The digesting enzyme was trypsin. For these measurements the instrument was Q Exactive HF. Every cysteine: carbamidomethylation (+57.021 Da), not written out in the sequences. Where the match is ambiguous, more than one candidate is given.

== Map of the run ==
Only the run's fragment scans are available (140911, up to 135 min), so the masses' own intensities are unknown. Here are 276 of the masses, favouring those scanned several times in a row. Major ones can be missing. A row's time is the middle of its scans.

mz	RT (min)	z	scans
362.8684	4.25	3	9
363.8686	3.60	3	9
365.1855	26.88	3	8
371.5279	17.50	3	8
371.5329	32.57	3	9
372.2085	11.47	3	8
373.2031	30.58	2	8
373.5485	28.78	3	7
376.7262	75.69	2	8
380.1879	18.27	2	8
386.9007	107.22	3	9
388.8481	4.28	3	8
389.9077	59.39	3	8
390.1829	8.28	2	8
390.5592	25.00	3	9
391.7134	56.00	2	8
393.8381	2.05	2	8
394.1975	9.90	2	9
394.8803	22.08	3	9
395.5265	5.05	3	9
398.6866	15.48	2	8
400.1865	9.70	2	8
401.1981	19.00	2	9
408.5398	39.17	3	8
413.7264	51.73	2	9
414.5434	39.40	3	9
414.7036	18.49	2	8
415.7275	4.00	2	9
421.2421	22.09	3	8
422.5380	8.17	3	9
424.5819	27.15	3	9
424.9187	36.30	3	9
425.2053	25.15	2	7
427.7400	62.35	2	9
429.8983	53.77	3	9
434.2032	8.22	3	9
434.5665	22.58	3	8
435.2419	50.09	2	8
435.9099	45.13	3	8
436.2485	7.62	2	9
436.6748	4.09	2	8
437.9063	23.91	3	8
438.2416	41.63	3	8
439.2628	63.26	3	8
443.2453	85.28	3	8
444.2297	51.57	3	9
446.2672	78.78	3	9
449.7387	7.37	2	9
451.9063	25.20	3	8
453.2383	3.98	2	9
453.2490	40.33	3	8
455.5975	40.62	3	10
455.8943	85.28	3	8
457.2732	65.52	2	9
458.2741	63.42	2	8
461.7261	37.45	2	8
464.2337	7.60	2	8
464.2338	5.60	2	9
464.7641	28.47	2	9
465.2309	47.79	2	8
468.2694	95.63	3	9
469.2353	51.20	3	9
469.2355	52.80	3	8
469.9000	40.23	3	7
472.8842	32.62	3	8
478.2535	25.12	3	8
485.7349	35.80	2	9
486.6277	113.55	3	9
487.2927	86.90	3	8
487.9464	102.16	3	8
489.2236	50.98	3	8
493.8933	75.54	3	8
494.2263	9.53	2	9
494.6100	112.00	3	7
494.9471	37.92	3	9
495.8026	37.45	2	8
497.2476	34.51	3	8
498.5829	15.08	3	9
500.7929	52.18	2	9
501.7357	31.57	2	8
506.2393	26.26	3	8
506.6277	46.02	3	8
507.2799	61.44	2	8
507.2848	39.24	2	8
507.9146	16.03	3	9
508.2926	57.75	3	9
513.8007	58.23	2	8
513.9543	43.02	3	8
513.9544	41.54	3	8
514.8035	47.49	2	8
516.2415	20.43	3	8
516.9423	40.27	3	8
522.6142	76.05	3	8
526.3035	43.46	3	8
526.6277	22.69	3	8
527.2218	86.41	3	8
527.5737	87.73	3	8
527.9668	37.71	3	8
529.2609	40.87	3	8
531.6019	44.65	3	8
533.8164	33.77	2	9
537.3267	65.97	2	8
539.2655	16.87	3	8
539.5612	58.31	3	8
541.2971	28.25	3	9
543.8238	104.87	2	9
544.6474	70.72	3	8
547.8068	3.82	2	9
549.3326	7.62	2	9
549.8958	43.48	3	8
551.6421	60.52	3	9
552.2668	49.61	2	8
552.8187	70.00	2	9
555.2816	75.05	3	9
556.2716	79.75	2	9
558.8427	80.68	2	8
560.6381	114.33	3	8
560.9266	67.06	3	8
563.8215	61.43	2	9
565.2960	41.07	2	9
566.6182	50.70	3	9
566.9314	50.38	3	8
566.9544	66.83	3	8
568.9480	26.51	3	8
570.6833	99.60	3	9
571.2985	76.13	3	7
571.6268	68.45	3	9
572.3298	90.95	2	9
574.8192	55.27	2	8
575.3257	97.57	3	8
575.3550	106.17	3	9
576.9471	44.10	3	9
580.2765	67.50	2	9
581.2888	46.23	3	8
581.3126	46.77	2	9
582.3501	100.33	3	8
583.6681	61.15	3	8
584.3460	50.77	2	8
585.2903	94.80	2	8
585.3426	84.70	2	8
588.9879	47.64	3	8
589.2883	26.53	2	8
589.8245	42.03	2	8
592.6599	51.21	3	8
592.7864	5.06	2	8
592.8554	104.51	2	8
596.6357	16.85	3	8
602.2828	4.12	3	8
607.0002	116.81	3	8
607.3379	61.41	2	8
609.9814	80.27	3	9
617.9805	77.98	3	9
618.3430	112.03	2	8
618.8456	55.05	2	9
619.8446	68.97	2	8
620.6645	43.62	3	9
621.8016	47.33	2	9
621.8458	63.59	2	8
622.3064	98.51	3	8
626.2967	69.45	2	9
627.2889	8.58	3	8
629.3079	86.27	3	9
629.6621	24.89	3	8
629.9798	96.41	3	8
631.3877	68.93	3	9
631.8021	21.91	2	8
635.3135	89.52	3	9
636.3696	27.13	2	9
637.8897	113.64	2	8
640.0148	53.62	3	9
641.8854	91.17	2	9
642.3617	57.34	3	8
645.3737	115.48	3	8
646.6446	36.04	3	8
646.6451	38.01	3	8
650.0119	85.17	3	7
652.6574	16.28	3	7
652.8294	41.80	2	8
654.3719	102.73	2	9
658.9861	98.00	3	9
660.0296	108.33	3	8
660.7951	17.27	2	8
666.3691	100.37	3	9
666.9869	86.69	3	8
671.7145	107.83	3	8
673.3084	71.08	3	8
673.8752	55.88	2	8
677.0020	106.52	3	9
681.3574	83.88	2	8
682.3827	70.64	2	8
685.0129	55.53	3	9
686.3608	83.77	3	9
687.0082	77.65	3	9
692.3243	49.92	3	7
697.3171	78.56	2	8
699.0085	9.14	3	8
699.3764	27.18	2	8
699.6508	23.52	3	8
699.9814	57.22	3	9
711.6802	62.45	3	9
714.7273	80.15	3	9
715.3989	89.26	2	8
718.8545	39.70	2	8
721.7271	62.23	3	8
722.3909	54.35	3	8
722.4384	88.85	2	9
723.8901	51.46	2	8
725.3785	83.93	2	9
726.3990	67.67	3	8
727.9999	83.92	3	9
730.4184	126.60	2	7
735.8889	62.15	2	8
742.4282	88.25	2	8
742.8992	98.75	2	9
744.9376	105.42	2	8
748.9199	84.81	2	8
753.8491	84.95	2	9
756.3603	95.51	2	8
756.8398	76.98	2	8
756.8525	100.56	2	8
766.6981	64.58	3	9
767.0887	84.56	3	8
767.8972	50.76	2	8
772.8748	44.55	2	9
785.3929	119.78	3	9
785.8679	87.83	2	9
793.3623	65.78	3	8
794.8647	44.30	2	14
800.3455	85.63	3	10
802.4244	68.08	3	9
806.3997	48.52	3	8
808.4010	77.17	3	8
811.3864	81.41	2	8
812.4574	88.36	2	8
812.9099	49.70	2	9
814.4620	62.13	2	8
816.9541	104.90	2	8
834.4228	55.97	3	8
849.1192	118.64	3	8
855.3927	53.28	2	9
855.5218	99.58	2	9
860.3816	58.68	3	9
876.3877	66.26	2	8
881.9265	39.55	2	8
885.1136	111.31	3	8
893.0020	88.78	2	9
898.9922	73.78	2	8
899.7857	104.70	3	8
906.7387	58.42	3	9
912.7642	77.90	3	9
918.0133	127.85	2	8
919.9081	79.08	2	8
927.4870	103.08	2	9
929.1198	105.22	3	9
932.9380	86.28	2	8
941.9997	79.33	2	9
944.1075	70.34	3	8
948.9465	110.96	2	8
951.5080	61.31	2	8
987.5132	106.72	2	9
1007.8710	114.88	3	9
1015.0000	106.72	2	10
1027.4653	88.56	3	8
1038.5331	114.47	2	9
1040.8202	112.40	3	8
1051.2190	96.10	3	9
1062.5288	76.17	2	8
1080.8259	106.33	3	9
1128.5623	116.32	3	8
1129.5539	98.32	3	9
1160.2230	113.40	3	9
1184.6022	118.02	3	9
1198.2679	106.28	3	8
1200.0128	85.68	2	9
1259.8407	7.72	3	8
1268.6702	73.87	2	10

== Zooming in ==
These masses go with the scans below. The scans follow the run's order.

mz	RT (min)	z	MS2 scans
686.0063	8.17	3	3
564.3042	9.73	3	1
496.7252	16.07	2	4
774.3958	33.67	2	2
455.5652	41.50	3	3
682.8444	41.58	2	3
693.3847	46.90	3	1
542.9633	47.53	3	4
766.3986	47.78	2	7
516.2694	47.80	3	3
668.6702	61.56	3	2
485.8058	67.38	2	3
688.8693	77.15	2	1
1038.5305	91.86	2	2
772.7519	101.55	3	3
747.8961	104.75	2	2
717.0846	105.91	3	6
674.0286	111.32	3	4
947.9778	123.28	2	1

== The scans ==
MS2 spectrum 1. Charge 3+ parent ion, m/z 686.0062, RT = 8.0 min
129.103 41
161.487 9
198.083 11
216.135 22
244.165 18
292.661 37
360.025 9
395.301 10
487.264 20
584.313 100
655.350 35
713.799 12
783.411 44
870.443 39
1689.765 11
Putative IDs: {"SKPSPNSSVSSQSGAAPPQSR": 0.90}
Marked peaks: b_2 = 216.135, y_5 2+ = 292.661, y_4 = 487.264, y_5 = 584.313, y_6 = 655.350, y_8 = 783.411, y_9 = 870.443

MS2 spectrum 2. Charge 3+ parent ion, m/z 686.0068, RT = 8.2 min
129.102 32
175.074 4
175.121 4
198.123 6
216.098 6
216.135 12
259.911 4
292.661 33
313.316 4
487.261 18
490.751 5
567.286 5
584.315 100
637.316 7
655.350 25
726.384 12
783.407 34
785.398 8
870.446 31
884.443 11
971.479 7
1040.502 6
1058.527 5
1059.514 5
Same precursor as scan 1 and at about the same time. Shared peaks include scan 1's b_2, y_4, y_5, y_5 2+, y_6, y_8 and y_9.
Putative IDs: {"SKPSPNSSVSSQSGAAPPQSR": 0.99}
Marked peaks: y_1 = 175.121, b_2-H2O = 198.123, SQ internal = 216.098, b_2 = 216.135, y_5 2+ = 292.661, y_4 = 487.261, y_10-H2O 2+ = 490.751, y_5-NH3 = 567.286, y_5 = 584.315, b_13 2+ = 637.316, y_6 = 655.350, y_7 = 726.384, y_8 = 783.407, y_9 = 870.446, b_9 = 884.443, b_10 = 971.479, b_11-H2O = 1040.502, b_11 = 1058.527

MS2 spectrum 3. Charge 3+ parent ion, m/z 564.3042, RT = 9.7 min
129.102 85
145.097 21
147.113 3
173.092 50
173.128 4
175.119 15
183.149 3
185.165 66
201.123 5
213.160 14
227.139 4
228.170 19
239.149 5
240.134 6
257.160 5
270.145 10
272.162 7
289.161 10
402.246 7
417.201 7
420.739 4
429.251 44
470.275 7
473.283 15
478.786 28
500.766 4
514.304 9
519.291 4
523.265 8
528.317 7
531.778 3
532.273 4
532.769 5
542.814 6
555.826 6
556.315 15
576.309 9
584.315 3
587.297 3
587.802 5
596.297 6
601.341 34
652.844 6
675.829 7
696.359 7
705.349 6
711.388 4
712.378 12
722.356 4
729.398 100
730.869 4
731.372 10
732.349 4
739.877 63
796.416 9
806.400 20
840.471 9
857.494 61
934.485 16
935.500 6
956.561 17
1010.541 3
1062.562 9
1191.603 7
Putative IDs: {"VISSIEQKTEGSERK": 0.99}
Marked peaks: y_1-H2O = 129.102, y_1 = 147.113, a_2 = 185.165, b_2 = 213.160, SSIE internal = 417.201, y_4 = 519.291, y_9-NH3 2+ = 523.265, y_9 2+ = 531.778, y_5 = 576.309, y_10-H2O 2+ = 587.297, y_10 2+ = 596.297, y_11 2+ = 652.844, y_12 2+ = 696.359, y_6 = 705.349, y_13-H2O 2+ = 730.869, y_13-NH3 2+ = 731.372, y_13 2+ = 739.877, y_14 2+ = 796.416, y_7 = 806.400, y_8 = 934.485, y_9 = 1062.562, y_10 = 1191.603

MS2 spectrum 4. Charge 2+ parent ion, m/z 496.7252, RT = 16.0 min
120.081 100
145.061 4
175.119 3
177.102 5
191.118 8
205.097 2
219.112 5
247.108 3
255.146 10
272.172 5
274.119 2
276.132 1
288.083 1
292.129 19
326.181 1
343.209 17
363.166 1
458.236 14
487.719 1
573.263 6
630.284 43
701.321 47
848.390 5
Putative IDs: {"SGFAGDDAPR": 0.99}
Marked peaks: immonium F = 120.081, b_2 = 145.061, y_1 = 175.119, GF-CO internal = 177.102, FA-CO internal = 191.118, GF internal = 205.097, FA internal = 219.112, y_2-NH3 = 255.146, y_2 = 272.172, b_3-H2O = 274.119, GFA internal = 276.132, GDD internal = 288.083, b_3 = 292.129, y_3-NH3 = 326.181, y_3 = 343.209, b_4 = 363.166, y_4 = 458.236, precursor-H2O 2+ = 487.719, y_5 = 573.263, y_6 = 630.284, y_7 = 701.321, y_8 = 848.390

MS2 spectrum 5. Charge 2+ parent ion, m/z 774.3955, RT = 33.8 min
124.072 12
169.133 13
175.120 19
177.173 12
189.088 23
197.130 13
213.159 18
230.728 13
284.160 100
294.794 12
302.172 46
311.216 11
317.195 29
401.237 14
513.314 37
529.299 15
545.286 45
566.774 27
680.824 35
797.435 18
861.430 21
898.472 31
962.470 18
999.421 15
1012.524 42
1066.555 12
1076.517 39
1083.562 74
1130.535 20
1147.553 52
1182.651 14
Putative IDs: {"TSLVANTSNM[+15.9949]PVAAR": 0.99}
Marked peaks: PV-CO internal = 169.133, y_1 = 175.120, b_2 = 189.088, PV internal = 197.130, LV internal = 213.159, b_3-H2O = 284.160, b_3 = 302.172, y_3 = 317.195, b_4 = 401.237, y_5 = 513.314, y_8 = 861.430, y_9-CH4SO = 898.472, y_9 = 962.470, y_10-CH4SO = 1012.524, y_10 = 1076.517, y_11-CH4SO = 1083.562, y_11-NH3 = 1130.535, y_11 = 1147.553

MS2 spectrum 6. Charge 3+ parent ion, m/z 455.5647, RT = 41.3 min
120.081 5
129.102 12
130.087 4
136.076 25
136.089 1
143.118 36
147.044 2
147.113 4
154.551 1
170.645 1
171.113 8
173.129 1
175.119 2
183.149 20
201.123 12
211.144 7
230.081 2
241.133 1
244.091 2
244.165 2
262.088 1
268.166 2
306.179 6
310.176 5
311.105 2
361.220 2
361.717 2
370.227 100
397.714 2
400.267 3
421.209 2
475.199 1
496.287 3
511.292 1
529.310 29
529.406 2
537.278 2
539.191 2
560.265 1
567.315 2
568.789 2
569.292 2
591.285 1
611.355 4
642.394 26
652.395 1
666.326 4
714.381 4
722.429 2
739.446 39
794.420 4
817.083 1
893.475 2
Putative IDs: {"NLDEVKENFTR": 0.90}
Marked peaks: immonium F = 120.081, y_1 = 175.119, y_6 2+ = 397.714, y_4 = 537.278, y_9-H2O 2+ = 560.265, y_9 2+ = 569.292, y_5 = 666.326, y_6 = 794.420, y_7 = 893.475

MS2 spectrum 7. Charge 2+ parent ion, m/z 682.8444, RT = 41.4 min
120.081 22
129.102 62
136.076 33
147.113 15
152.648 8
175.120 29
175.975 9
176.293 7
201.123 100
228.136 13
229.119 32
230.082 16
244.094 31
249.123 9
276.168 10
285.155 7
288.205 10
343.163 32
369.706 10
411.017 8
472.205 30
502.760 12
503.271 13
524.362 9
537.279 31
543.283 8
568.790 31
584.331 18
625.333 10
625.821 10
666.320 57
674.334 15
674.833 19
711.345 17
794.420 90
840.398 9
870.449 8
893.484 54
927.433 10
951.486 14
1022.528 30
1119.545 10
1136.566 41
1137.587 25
The same neutral mass as scan 6, in a different charge state and at about the same time. Shared peaks include that scan's y_1, y_4, y_5, y_6 and y_7.
Putative IDs: {"NLDEVKENFTR": 0.99}
Marked peaks: immonium F = 120.081, y_1 = 175.120, LD-CO internal = 201.123, b_2 = 228.136, LD internal = 229.119, EN internal = 244.094, FT internal = 249.123, y_2 = 276.168, b_3 = 343.163, b_4 = 472.205, y_8-H2O 2+ = 502.760, y_4 = 537.279, y_10 2+ = 625.821, y_5 = 666.320, precursor-NH3 2+ = 674.334, precursor-NH3 2+ iso1 = 674.833, y_6 = 794.420, y_7 = 893.484, y_8 = 1022.528, y_9-H2O = 1119.545

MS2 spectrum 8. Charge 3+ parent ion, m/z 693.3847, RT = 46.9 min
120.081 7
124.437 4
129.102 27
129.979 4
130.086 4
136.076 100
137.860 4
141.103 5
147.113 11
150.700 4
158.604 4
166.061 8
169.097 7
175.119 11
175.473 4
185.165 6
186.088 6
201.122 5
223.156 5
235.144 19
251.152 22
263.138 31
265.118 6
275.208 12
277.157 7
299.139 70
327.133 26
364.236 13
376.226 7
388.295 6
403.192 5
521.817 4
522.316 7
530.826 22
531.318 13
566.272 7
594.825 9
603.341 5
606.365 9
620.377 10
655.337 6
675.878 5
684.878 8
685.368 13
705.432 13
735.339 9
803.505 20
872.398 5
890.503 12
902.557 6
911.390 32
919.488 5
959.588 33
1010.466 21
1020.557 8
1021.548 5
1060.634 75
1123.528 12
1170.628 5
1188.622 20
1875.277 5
Putative IDs: {"LHVIE[+14.0157]VGQPATGNQPFTKK": 0.40, "something unlisted": 0.60}
Marked peaks: immonium F = 120.081, y_1-H2O = 129.102, y_1-NH3 = 130.086, y_1 = 147.113, a_2 = 223.156, b_2 = 251.152, y_2 = 275.208, y_11 2+ = 594.825, y_5-NH3 = 603.341, b_5 = 606.365, y_5 = 620.377, b_6 = 705.432, b_8 = 890.503, y_8 = 919.488, y_9 = 1020.557, y_11-H2O = 1170.628, y_11 = 1188.622

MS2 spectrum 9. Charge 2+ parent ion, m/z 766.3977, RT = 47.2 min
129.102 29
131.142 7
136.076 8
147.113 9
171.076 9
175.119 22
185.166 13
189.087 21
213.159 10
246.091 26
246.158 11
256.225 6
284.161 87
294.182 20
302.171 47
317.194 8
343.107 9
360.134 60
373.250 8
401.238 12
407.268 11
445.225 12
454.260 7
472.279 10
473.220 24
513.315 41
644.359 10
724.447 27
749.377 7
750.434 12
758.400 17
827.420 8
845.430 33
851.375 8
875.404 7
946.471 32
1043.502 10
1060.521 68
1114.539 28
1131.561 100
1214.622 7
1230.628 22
Relative to scan 5, the neutral mass is about 16.00 Da lighter. Recurring here: scan 5's b_2, b_3, b_4, y_1, y_3 and y_5. Moved by the same mass: scan 5's y_8 to 845.430, y_9 to 946.471, y_10 to 1060.521, y_11 to 1131.561.
Putative IDs: {"TSLVANTSNMPVAAR": 0.99}
Marked peaks: b_2-H2O = 171.076, y_1 = 175.119, LV-CO internal = 185.166, b_2 = 189.087, LV internal = 213.159, NM internal = 246.091, y_2 = 246.158, b_3-H2O = 284.161, b_3 = 302.171, y_3 = 317.194, b_4 = 401.238, b_5 = 472.279, y_5 = 513.315, y_6 = 644.359, y_7 = 758.400, y_8-H2O = 827.420, y_8 = 845.430, y_9 = 946.471, y_10-NH3 = 1043.502, y_10 = 1060.521, y_11-NH3 = 1114.539, y_11 = 1131.561, y_12 = 1230.628

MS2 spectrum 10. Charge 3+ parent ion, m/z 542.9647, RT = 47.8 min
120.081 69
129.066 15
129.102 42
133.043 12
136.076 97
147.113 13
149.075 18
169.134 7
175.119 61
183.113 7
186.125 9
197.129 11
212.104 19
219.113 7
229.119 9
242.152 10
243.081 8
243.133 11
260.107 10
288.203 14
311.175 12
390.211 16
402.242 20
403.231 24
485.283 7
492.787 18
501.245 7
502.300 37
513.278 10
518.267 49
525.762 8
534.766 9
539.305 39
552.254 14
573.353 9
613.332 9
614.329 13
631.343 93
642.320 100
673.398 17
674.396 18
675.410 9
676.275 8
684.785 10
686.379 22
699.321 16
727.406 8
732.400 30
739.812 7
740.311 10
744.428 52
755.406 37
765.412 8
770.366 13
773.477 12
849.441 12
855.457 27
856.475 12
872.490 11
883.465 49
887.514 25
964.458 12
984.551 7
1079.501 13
Putative IDs: {"IRNEEIQIEVVER": 0.99}
Marked peaks: y_1 = 175.119, y_3 = 403.231, a_4 = 485.283, y_4 = 502.300, b_4 = 513.278, y_5-H2O = 613.332, a_5 = 614.329, y_5 = 631.343, b_5 = 642.320, y_6-NH3 = 727.406, y_6 = 744.428, b_6 = 755.406, y_7-NH3 = 855.457, y_7 = 872.490, b_7 = 883.465
Apparently also in the isolation window: KYEMFAQTLQQSR/3 at m/z 543.94, with y_3 = 390.211, y_4 = 518.267, b_4 = 552.254, b_5 = 699.321, y_6 = 732.400

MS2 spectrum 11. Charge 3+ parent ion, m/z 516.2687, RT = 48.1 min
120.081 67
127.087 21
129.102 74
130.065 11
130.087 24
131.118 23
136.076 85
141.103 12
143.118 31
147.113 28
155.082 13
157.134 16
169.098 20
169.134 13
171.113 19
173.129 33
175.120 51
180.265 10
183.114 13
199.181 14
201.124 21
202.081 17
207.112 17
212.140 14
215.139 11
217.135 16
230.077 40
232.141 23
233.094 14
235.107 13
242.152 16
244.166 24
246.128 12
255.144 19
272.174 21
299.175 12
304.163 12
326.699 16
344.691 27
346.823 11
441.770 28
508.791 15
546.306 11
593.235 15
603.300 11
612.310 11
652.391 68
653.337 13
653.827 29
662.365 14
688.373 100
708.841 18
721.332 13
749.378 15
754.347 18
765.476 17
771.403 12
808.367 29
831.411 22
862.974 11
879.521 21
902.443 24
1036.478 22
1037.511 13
Putative IDs: {"LQGLVDLSKCEER": 0.90}
Marked peaks: y_1 = 175.120, b_2 = 242.152, b_3 = 299.175, y_2 = 304.163, y_4 = 593.235, y_11 2+ = 653.337, y_12-NH3 2+ = 708.841, y_5 = 721.332, y_6 = 808.367, y_8 = 1036.478

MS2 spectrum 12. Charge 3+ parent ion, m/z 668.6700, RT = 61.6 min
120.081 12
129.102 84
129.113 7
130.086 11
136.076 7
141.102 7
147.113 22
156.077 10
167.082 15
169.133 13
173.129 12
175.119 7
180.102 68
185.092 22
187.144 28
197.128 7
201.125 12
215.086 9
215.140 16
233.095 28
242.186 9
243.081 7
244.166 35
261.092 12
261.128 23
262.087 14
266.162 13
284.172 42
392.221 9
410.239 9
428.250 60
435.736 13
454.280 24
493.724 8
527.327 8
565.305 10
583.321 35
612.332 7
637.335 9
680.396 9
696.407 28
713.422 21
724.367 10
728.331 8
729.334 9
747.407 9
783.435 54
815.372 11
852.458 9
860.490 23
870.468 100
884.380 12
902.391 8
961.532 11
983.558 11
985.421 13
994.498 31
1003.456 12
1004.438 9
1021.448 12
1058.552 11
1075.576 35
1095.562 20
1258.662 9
Putative IDs: {"EMEEKVSSTLSSLEGIHK": 0.99}
Marked peaks: y_1-H2O = 129.102, y_1-NH3 = 130.086, y_1 = 147.113, a_2 = 233.095, b_2-H2O = 243.081, b_2 = 261.092, y_2-H2O = 266.162, y_2 = 284.172, y_7 2+ = 392.221, y_8 2+ = 435.736, y_4 = 454.280, y_5-H2O = 565.305, y_5 = 583.321, y_6 = 696.407, b_6-H2O = 728.331, y_7 = 783.435, b_7-H2O = 815.372, y_8-H2O = 852.458, y_8 = 870.468, b_8-H2O = 902.391, y_9 = 983.558, b_9-H2O = 1003.456, b_9-NH3 = 1004.438, b_9 = 1021.448, y_12 = 1258.662
Apparently also in the isolation window: IM[+15.9949]NTFSVVPSPK/2 at m/z 668.35, with y_2 = 244.166, b_2 = 261.128, y_4 = 428.250, y_7 = 713.422, y_8 = 860.490, y_9 = 961.532, y_10 = 1075.576

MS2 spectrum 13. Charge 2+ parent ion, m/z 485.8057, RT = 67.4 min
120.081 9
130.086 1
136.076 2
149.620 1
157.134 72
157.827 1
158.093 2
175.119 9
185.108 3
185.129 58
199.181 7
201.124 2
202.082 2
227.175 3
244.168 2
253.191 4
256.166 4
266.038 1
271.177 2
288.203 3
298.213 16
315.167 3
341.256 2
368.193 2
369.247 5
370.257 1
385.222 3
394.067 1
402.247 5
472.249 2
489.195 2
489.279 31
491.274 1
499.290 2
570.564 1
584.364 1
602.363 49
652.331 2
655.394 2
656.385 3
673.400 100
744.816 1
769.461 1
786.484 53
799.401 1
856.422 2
Putative IDs: {"ALIALSNLR": 0.99}
Marked peaks: a_2 = 157.134, y_1-NH3 = 158.093, y_1 = 175.119, b_2 = 185.129, LI-CO internal = 199.181, LS internal = 201.124, SN internal = 202.082, LI internal = 227.175, y_2-NH3 = 271.177, y_2 = 288.203, b_3 = 298.213, LSN internal = 315.167, a_4 = 341.256, b_4 = 369.247, y_3-NH3 = 385.222, y_3 = 402.247, y_4-NH3 = 472.249, y_4 = 489.279, y_5 = 602.363, y_6-H2O = 655.394, y_6 = 673.400, y_7-NH3 = 769.461, y_7 = 786.484

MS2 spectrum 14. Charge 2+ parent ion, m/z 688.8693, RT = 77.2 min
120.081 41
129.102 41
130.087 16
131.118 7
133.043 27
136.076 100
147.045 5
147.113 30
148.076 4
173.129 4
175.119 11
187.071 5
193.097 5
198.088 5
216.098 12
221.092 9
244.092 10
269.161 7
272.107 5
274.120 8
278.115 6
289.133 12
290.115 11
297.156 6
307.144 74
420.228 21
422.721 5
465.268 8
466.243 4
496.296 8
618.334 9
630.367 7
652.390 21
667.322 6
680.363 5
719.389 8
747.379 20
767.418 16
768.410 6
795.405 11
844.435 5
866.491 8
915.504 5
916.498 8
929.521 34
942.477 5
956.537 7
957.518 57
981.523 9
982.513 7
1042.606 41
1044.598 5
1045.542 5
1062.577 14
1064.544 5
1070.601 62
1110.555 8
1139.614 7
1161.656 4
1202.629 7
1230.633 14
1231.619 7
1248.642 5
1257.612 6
Putative IDs: {"GGTVFREPILCK": 0.99}
Marked peaks: immonium F = 120.081, y_1-H2O = 129.102, y_1-NH3 = 130.087, immonium C(cam) = 133.043, y_1 = 147.113, b_3-H2O = 198.088, b_3 = 216.098, LC internal = 274.120, y_2-H2O = 289.133, y_2-NH3 = 290.115, b_4-H2O = 297.156, y_2 = 307.144, y_3 = 420.228, b_8 2+ = 422.721, b_6 = 618.334, y_5 = 630.367, precursor-NH3 2+ = 680.363, a_7 = 719.389, b_7 = 747.379, b_8 = 844.435, y_7 = 915.504, a_9 = 929.521, b_9 = 957.518, a_10 = 1042.606, y_8 = 1062.577, b_10 = 1070.601, y_9 = 1161.656, a_11 = 1202.629, b_11 = 1230.633

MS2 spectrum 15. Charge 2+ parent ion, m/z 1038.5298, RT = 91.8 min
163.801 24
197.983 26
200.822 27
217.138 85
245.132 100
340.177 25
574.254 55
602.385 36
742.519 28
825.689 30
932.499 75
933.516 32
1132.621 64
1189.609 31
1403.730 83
Putative IDs: {"MIVDDVGDVTVTNDGATILK": 0.90}
Marked peaks: a_2 = 217.138, b_2 = 245.132, b_5 = 574.254, y_6 = 602.385, y_9 = 932.499, y_11 = 1132.621, y_14 = 1403.730

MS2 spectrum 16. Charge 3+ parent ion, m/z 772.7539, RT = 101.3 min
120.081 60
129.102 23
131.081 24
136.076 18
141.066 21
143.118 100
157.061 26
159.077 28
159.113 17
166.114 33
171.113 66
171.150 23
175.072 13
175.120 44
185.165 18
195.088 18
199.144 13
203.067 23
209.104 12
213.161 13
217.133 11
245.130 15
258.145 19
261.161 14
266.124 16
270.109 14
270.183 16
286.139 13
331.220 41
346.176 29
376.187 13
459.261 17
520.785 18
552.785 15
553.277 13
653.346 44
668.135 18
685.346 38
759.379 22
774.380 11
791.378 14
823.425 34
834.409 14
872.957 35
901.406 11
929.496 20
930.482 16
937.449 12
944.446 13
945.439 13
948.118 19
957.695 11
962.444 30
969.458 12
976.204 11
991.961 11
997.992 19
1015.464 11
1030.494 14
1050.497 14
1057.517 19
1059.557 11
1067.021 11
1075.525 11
Putative IDs: {"TPFLLVGTQIDLRDDAATIEK": 0.90}
Marked peaks: immonium F = 120.081, y_1-H2O = 129.102, a_2 = 171.113, y_2-H2O = 258.145, LVG internal = 270.183, b_3 = 346.176, b_4 = 459.261, y_15 2+ = 823.425, y_16 2+ = 872.957, y_17 2+ = 929.496

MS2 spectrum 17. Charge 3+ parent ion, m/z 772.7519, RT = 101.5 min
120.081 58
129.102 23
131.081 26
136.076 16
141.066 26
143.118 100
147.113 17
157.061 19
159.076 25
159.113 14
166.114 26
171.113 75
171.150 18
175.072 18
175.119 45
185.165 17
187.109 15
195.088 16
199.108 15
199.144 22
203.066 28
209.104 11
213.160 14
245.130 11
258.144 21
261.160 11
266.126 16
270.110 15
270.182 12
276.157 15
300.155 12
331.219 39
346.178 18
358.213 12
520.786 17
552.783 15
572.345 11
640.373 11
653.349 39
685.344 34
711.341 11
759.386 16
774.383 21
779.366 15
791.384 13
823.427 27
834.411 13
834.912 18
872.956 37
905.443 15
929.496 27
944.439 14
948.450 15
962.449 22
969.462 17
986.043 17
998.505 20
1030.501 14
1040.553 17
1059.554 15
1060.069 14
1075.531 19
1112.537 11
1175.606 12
The same precursor as scan 16 and at about the same time. The peaks in common include that scan's b_3, y_15 2+, y_16 2+ and y_17 2+.
Putative IDs: {"TPFLLVGTQIDLRDDAATIEK": 0.90}
Marked peaks: immonium F = 120.081, y_1-H2O = 129.102, y_1 = 147.113, a_2 = 171.113, b_2 = 199.108, y_2-H2O = 258.144, LVG internal = 270.182, y_2 = 276.157, b_3 = 346.178, PFL internal = 358.213, b_5 = 572.345, y_15 2+ = 823.427, y_16 2+ = 872.956, y_17 2+ = 929.496, y_18 2+ = 986.043

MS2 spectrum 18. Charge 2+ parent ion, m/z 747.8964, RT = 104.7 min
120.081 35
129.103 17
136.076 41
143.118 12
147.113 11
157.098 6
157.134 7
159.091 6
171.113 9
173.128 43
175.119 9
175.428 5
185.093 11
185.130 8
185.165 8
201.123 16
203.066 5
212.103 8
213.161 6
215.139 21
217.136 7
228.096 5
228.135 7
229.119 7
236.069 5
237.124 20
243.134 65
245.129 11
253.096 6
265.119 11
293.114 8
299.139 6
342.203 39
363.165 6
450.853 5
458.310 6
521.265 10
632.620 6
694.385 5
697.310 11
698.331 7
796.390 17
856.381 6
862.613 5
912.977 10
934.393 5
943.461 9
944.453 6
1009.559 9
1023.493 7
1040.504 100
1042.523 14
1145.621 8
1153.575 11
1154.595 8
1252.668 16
Putative IDs: {"IEVLPFVEEYTR": 0.99}
Marked peaks: immonium F = 120.081, immonium Y = 136.076, y_1 = 175.119, VL-CO internal = 185.165, EV-CO internal = 201.123, VL internal = 213.161, a_2 = 215.139, PF-CO internal = 217.136, EV internal = 229.119, YT-CO internal = 237.124, b_2 = 243.134, PF internal = 245.129, YT internal = 265.119, EY internal = 293.114, b_3 = 342.203, y_5 = 697.310, y_6 = 796.390, y_7 = 943.461, y_8-NH3 = 1023.493, y_8 = 1040.504, y_9 = 1153.575, y_10 = 1252.668

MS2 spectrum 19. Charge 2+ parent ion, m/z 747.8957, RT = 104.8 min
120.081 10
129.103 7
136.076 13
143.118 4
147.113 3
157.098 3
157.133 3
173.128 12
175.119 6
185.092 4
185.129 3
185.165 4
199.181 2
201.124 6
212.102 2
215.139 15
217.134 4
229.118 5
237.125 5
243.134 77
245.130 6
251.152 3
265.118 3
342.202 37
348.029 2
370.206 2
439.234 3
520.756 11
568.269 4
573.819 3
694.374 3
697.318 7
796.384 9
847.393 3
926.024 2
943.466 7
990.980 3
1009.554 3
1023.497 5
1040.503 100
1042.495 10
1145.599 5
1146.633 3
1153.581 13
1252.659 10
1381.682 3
Same precursor as scan 18 and at about the same time. The peaks in common include that scan's b_2, b_3, y_1, y_5, y_6, y_8, y_9 and y_10.
Putative IDs: {"IEVLPFVEEYTR": 0.99}
Marked peaks: immonium F = 120.081, immonium Y = 136.076, y_1 = 175.119, EV-CO internal = 201.124, a_2 = 215.139, PF-CO internal = 217.134, EV internal = 229.118, YT-CO internal = 237.125, b_2 = 243.134, PF internal = 245.130, YT internal = 265.118, b_3 = 342.202, y_3 = 439.234, y_8 2+ = 520.756, y_4 = 568.269, y_5 = 697.318, y_6 = 796.384, y_8 = 1040.503, y_9 = 1153.581, y_10 = 1252.659

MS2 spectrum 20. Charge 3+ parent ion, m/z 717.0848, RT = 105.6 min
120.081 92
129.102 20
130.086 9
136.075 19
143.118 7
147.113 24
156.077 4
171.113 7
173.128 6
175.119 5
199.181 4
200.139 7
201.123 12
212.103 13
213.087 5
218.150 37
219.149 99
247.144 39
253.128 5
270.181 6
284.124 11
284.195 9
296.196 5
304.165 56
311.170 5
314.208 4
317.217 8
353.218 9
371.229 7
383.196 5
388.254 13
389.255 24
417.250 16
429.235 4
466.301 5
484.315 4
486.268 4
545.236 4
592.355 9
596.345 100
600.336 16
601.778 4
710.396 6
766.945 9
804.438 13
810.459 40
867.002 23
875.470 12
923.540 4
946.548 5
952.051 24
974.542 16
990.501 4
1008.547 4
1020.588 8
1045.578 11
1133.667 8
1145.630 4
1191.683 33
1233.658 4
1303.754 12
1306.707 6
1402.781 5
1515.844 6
Putative IDs: {"FVGLISLIDPPRAAVPDAVAK": 0.99}
Marked peaks: immonium F = 120.081, y_1-H2O = 129.102, y_1-NH3 = 130.086, GL-CO internal = 143.118, y_1 = 147.113, GL internal = 171.113, y_2-H2O = 200.139, y_2-NH3 = 201.123, DP internal = 213.087, y_2 = 218.150, a_2 = 219.149, b_2 = 247.144, VGL internal = 270.181, PDA internal = 284.124, GLI internal = 284.195, LIS-H2O internal = 296.196, b_3 = 304.165, LIS internal = 314.208, y_3 = 317.217, y_4-NH3 = 371.229, y_4 = 388.254, a_4 = 389.255, b_4 = 417.250, SLID internal = 429.235, PPRAAV internal = 592.355, y_12 2+ = 596.345, y_6 = 600.336, y_14 2+ = 710.396, y_15 2+ = 766.945, y_16 2+ = 810.459, y_17 2+ = 867.002, y_18 2+ = 923.540, y_19 2+ = 952.051, y_12 = 1191.683, y_13 = 1306.707, y_14-NH3 = 1402.781, y_15-NH3 = 1515.844

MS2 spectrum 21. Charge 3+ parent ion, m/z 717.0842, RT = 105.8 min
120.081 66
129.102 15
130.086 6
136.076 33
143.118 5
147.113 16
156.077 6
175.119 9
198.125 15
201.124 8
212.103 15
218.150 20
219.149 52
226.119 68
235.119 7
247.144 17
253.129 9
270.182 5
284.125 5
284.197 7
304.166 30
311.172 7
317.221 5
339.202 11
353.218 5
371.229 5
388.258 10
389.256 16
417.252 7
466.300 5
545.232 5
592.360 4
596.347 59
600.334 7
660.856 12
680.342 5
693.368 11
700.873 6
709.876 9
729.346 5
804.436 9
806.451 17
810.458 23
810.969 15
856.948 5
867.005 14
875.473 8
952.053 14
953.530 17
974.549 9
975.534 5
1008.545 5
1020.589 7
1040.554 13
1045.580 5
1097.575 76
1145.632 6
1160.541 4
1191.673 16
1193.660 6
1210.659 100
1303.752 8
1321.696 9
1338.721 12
The same precursor as scan 20 and at about the same time. Recurring here: that scan's y_3, y_4, y_6, y_12, y_12 2+, y_16 2+, y_17 2+ and y_19 2+.
Putative IDs: {"FVGLISLIDPPRAAVPDAVAK": 0.99}
Marked peaks: immonium F = 120.081, y_1-H2O = 129.102, y_1-NH3 = 130.086, y_1 = 147.113, y_2-NH3 = 201.124, y_2 = 218.150, a_2 = 219.149, b_2 = 247.144, VGL internal = 270.182, PDA internal = 284.125, GLI internal = 284.197, b_3 = 304.166, y_3 = 317.221, AAVP internal = 339.202, y_4-NH3 = 371.229, y_4 = 388.258, a_4 = 389.256, b_4 = 417.252, PPRAAV internal = 592.360, y_12 2+ = 596.347, y_6 = 600.334, y_16 2+ = 810.458, y_17 2+ = 867.005, y_19 2+ = 952.053, y_12 = 1191.673

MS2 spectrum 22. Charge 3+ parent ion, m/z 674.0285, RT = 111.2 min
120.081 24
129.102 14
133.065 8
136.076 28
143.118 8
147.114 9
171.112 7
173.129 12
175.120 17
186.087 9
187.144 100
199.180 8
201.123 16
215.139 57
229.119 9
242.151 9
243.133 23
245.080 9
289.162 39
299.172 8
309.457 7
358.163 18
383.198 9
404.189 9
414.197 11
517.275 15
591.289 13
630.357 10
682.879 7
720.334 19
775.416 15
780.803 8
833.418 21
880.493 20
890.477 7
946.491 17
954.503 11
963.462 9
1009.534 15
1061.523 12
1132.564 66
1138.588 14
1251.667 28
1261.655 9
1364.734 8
Putative IDs: {"IEDLGQILEEHLILDNR": 0.99}
Marked peaks: y_1 = 175.120, a_2 = 215.139, b_2 = 243.133, y_2 = 289.162, LGQ internal = 299.172, b_3 = 358.163, y_3 = 404.189, DLGQ internal = 414.197, y_4 = 517.275, y_5 = 630.357, y_11 2+ = 682.879, y_13 2+ = 775.416, y_7 = 880.493, y_8 = 1009.534, y_9 = 1138.588, y_10 = 1251.667, y_11 = 1364.734

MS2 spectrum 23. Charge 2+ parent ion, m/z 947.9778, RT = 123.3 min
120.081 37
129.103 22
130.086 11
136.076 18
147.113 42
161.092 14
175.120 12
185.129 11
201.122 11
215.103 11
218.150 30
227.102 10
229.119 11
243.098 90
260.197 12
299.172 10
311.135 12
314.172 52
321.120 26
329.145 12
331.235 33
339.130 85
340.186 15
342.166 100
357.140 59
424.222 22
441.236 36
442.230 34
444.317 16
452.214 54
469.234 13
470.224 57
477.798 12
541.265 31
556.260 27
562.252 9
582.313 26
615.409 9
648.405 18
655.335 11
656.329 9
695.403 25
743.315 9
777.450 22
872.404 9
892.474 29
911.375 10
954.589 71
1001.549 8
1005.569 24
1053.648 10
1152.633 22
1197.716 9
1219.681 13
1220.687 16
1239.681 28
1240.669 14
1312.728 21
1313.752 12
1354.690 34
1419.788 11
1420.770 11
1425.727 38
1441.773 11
Putative IDs: no confident match

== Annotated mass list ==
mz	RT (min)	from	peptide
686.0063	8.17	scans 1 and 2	SKPSPNSSVSSQSGAAPPQSR
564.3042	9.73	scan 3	VISSIEQKTEGSERK
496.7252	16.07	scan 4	SGFAGDDAPR
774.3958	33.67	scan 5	TSLVANTSNM[+15.9949]PVAAR
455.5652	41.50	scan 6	NLDEVKENFTR
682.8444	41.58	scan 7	NLDEVKENFTR
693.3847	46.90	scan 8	LHVIE[+14.0157]VGQPATGNQPFTKK (only a guess)
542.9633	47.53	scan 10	IRNEEIQIEVVER
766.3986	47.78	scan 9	TSLVANTSNMPVAAR
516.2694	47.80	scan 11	LQGLVDLSKCEER
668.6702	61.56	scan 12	EMEEKVSSTLSSLEGIHK
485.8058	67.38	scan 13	ALIALSNLR
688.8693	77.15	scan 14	GGTVFREPILCK
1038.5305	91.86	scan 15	MIVDDVGDVTVTNDGATILK
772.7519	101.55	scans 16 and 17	TPFLLVGTQIDLRDDAATIEK
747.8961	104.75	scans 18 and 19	IEVLPFVEEYTR
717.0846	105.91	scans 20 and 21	FVGLISLIDPPRAAVPDAVAK
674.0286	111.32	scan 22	IEDLGQILEEHLILDNR
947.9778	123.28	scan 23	unlabelled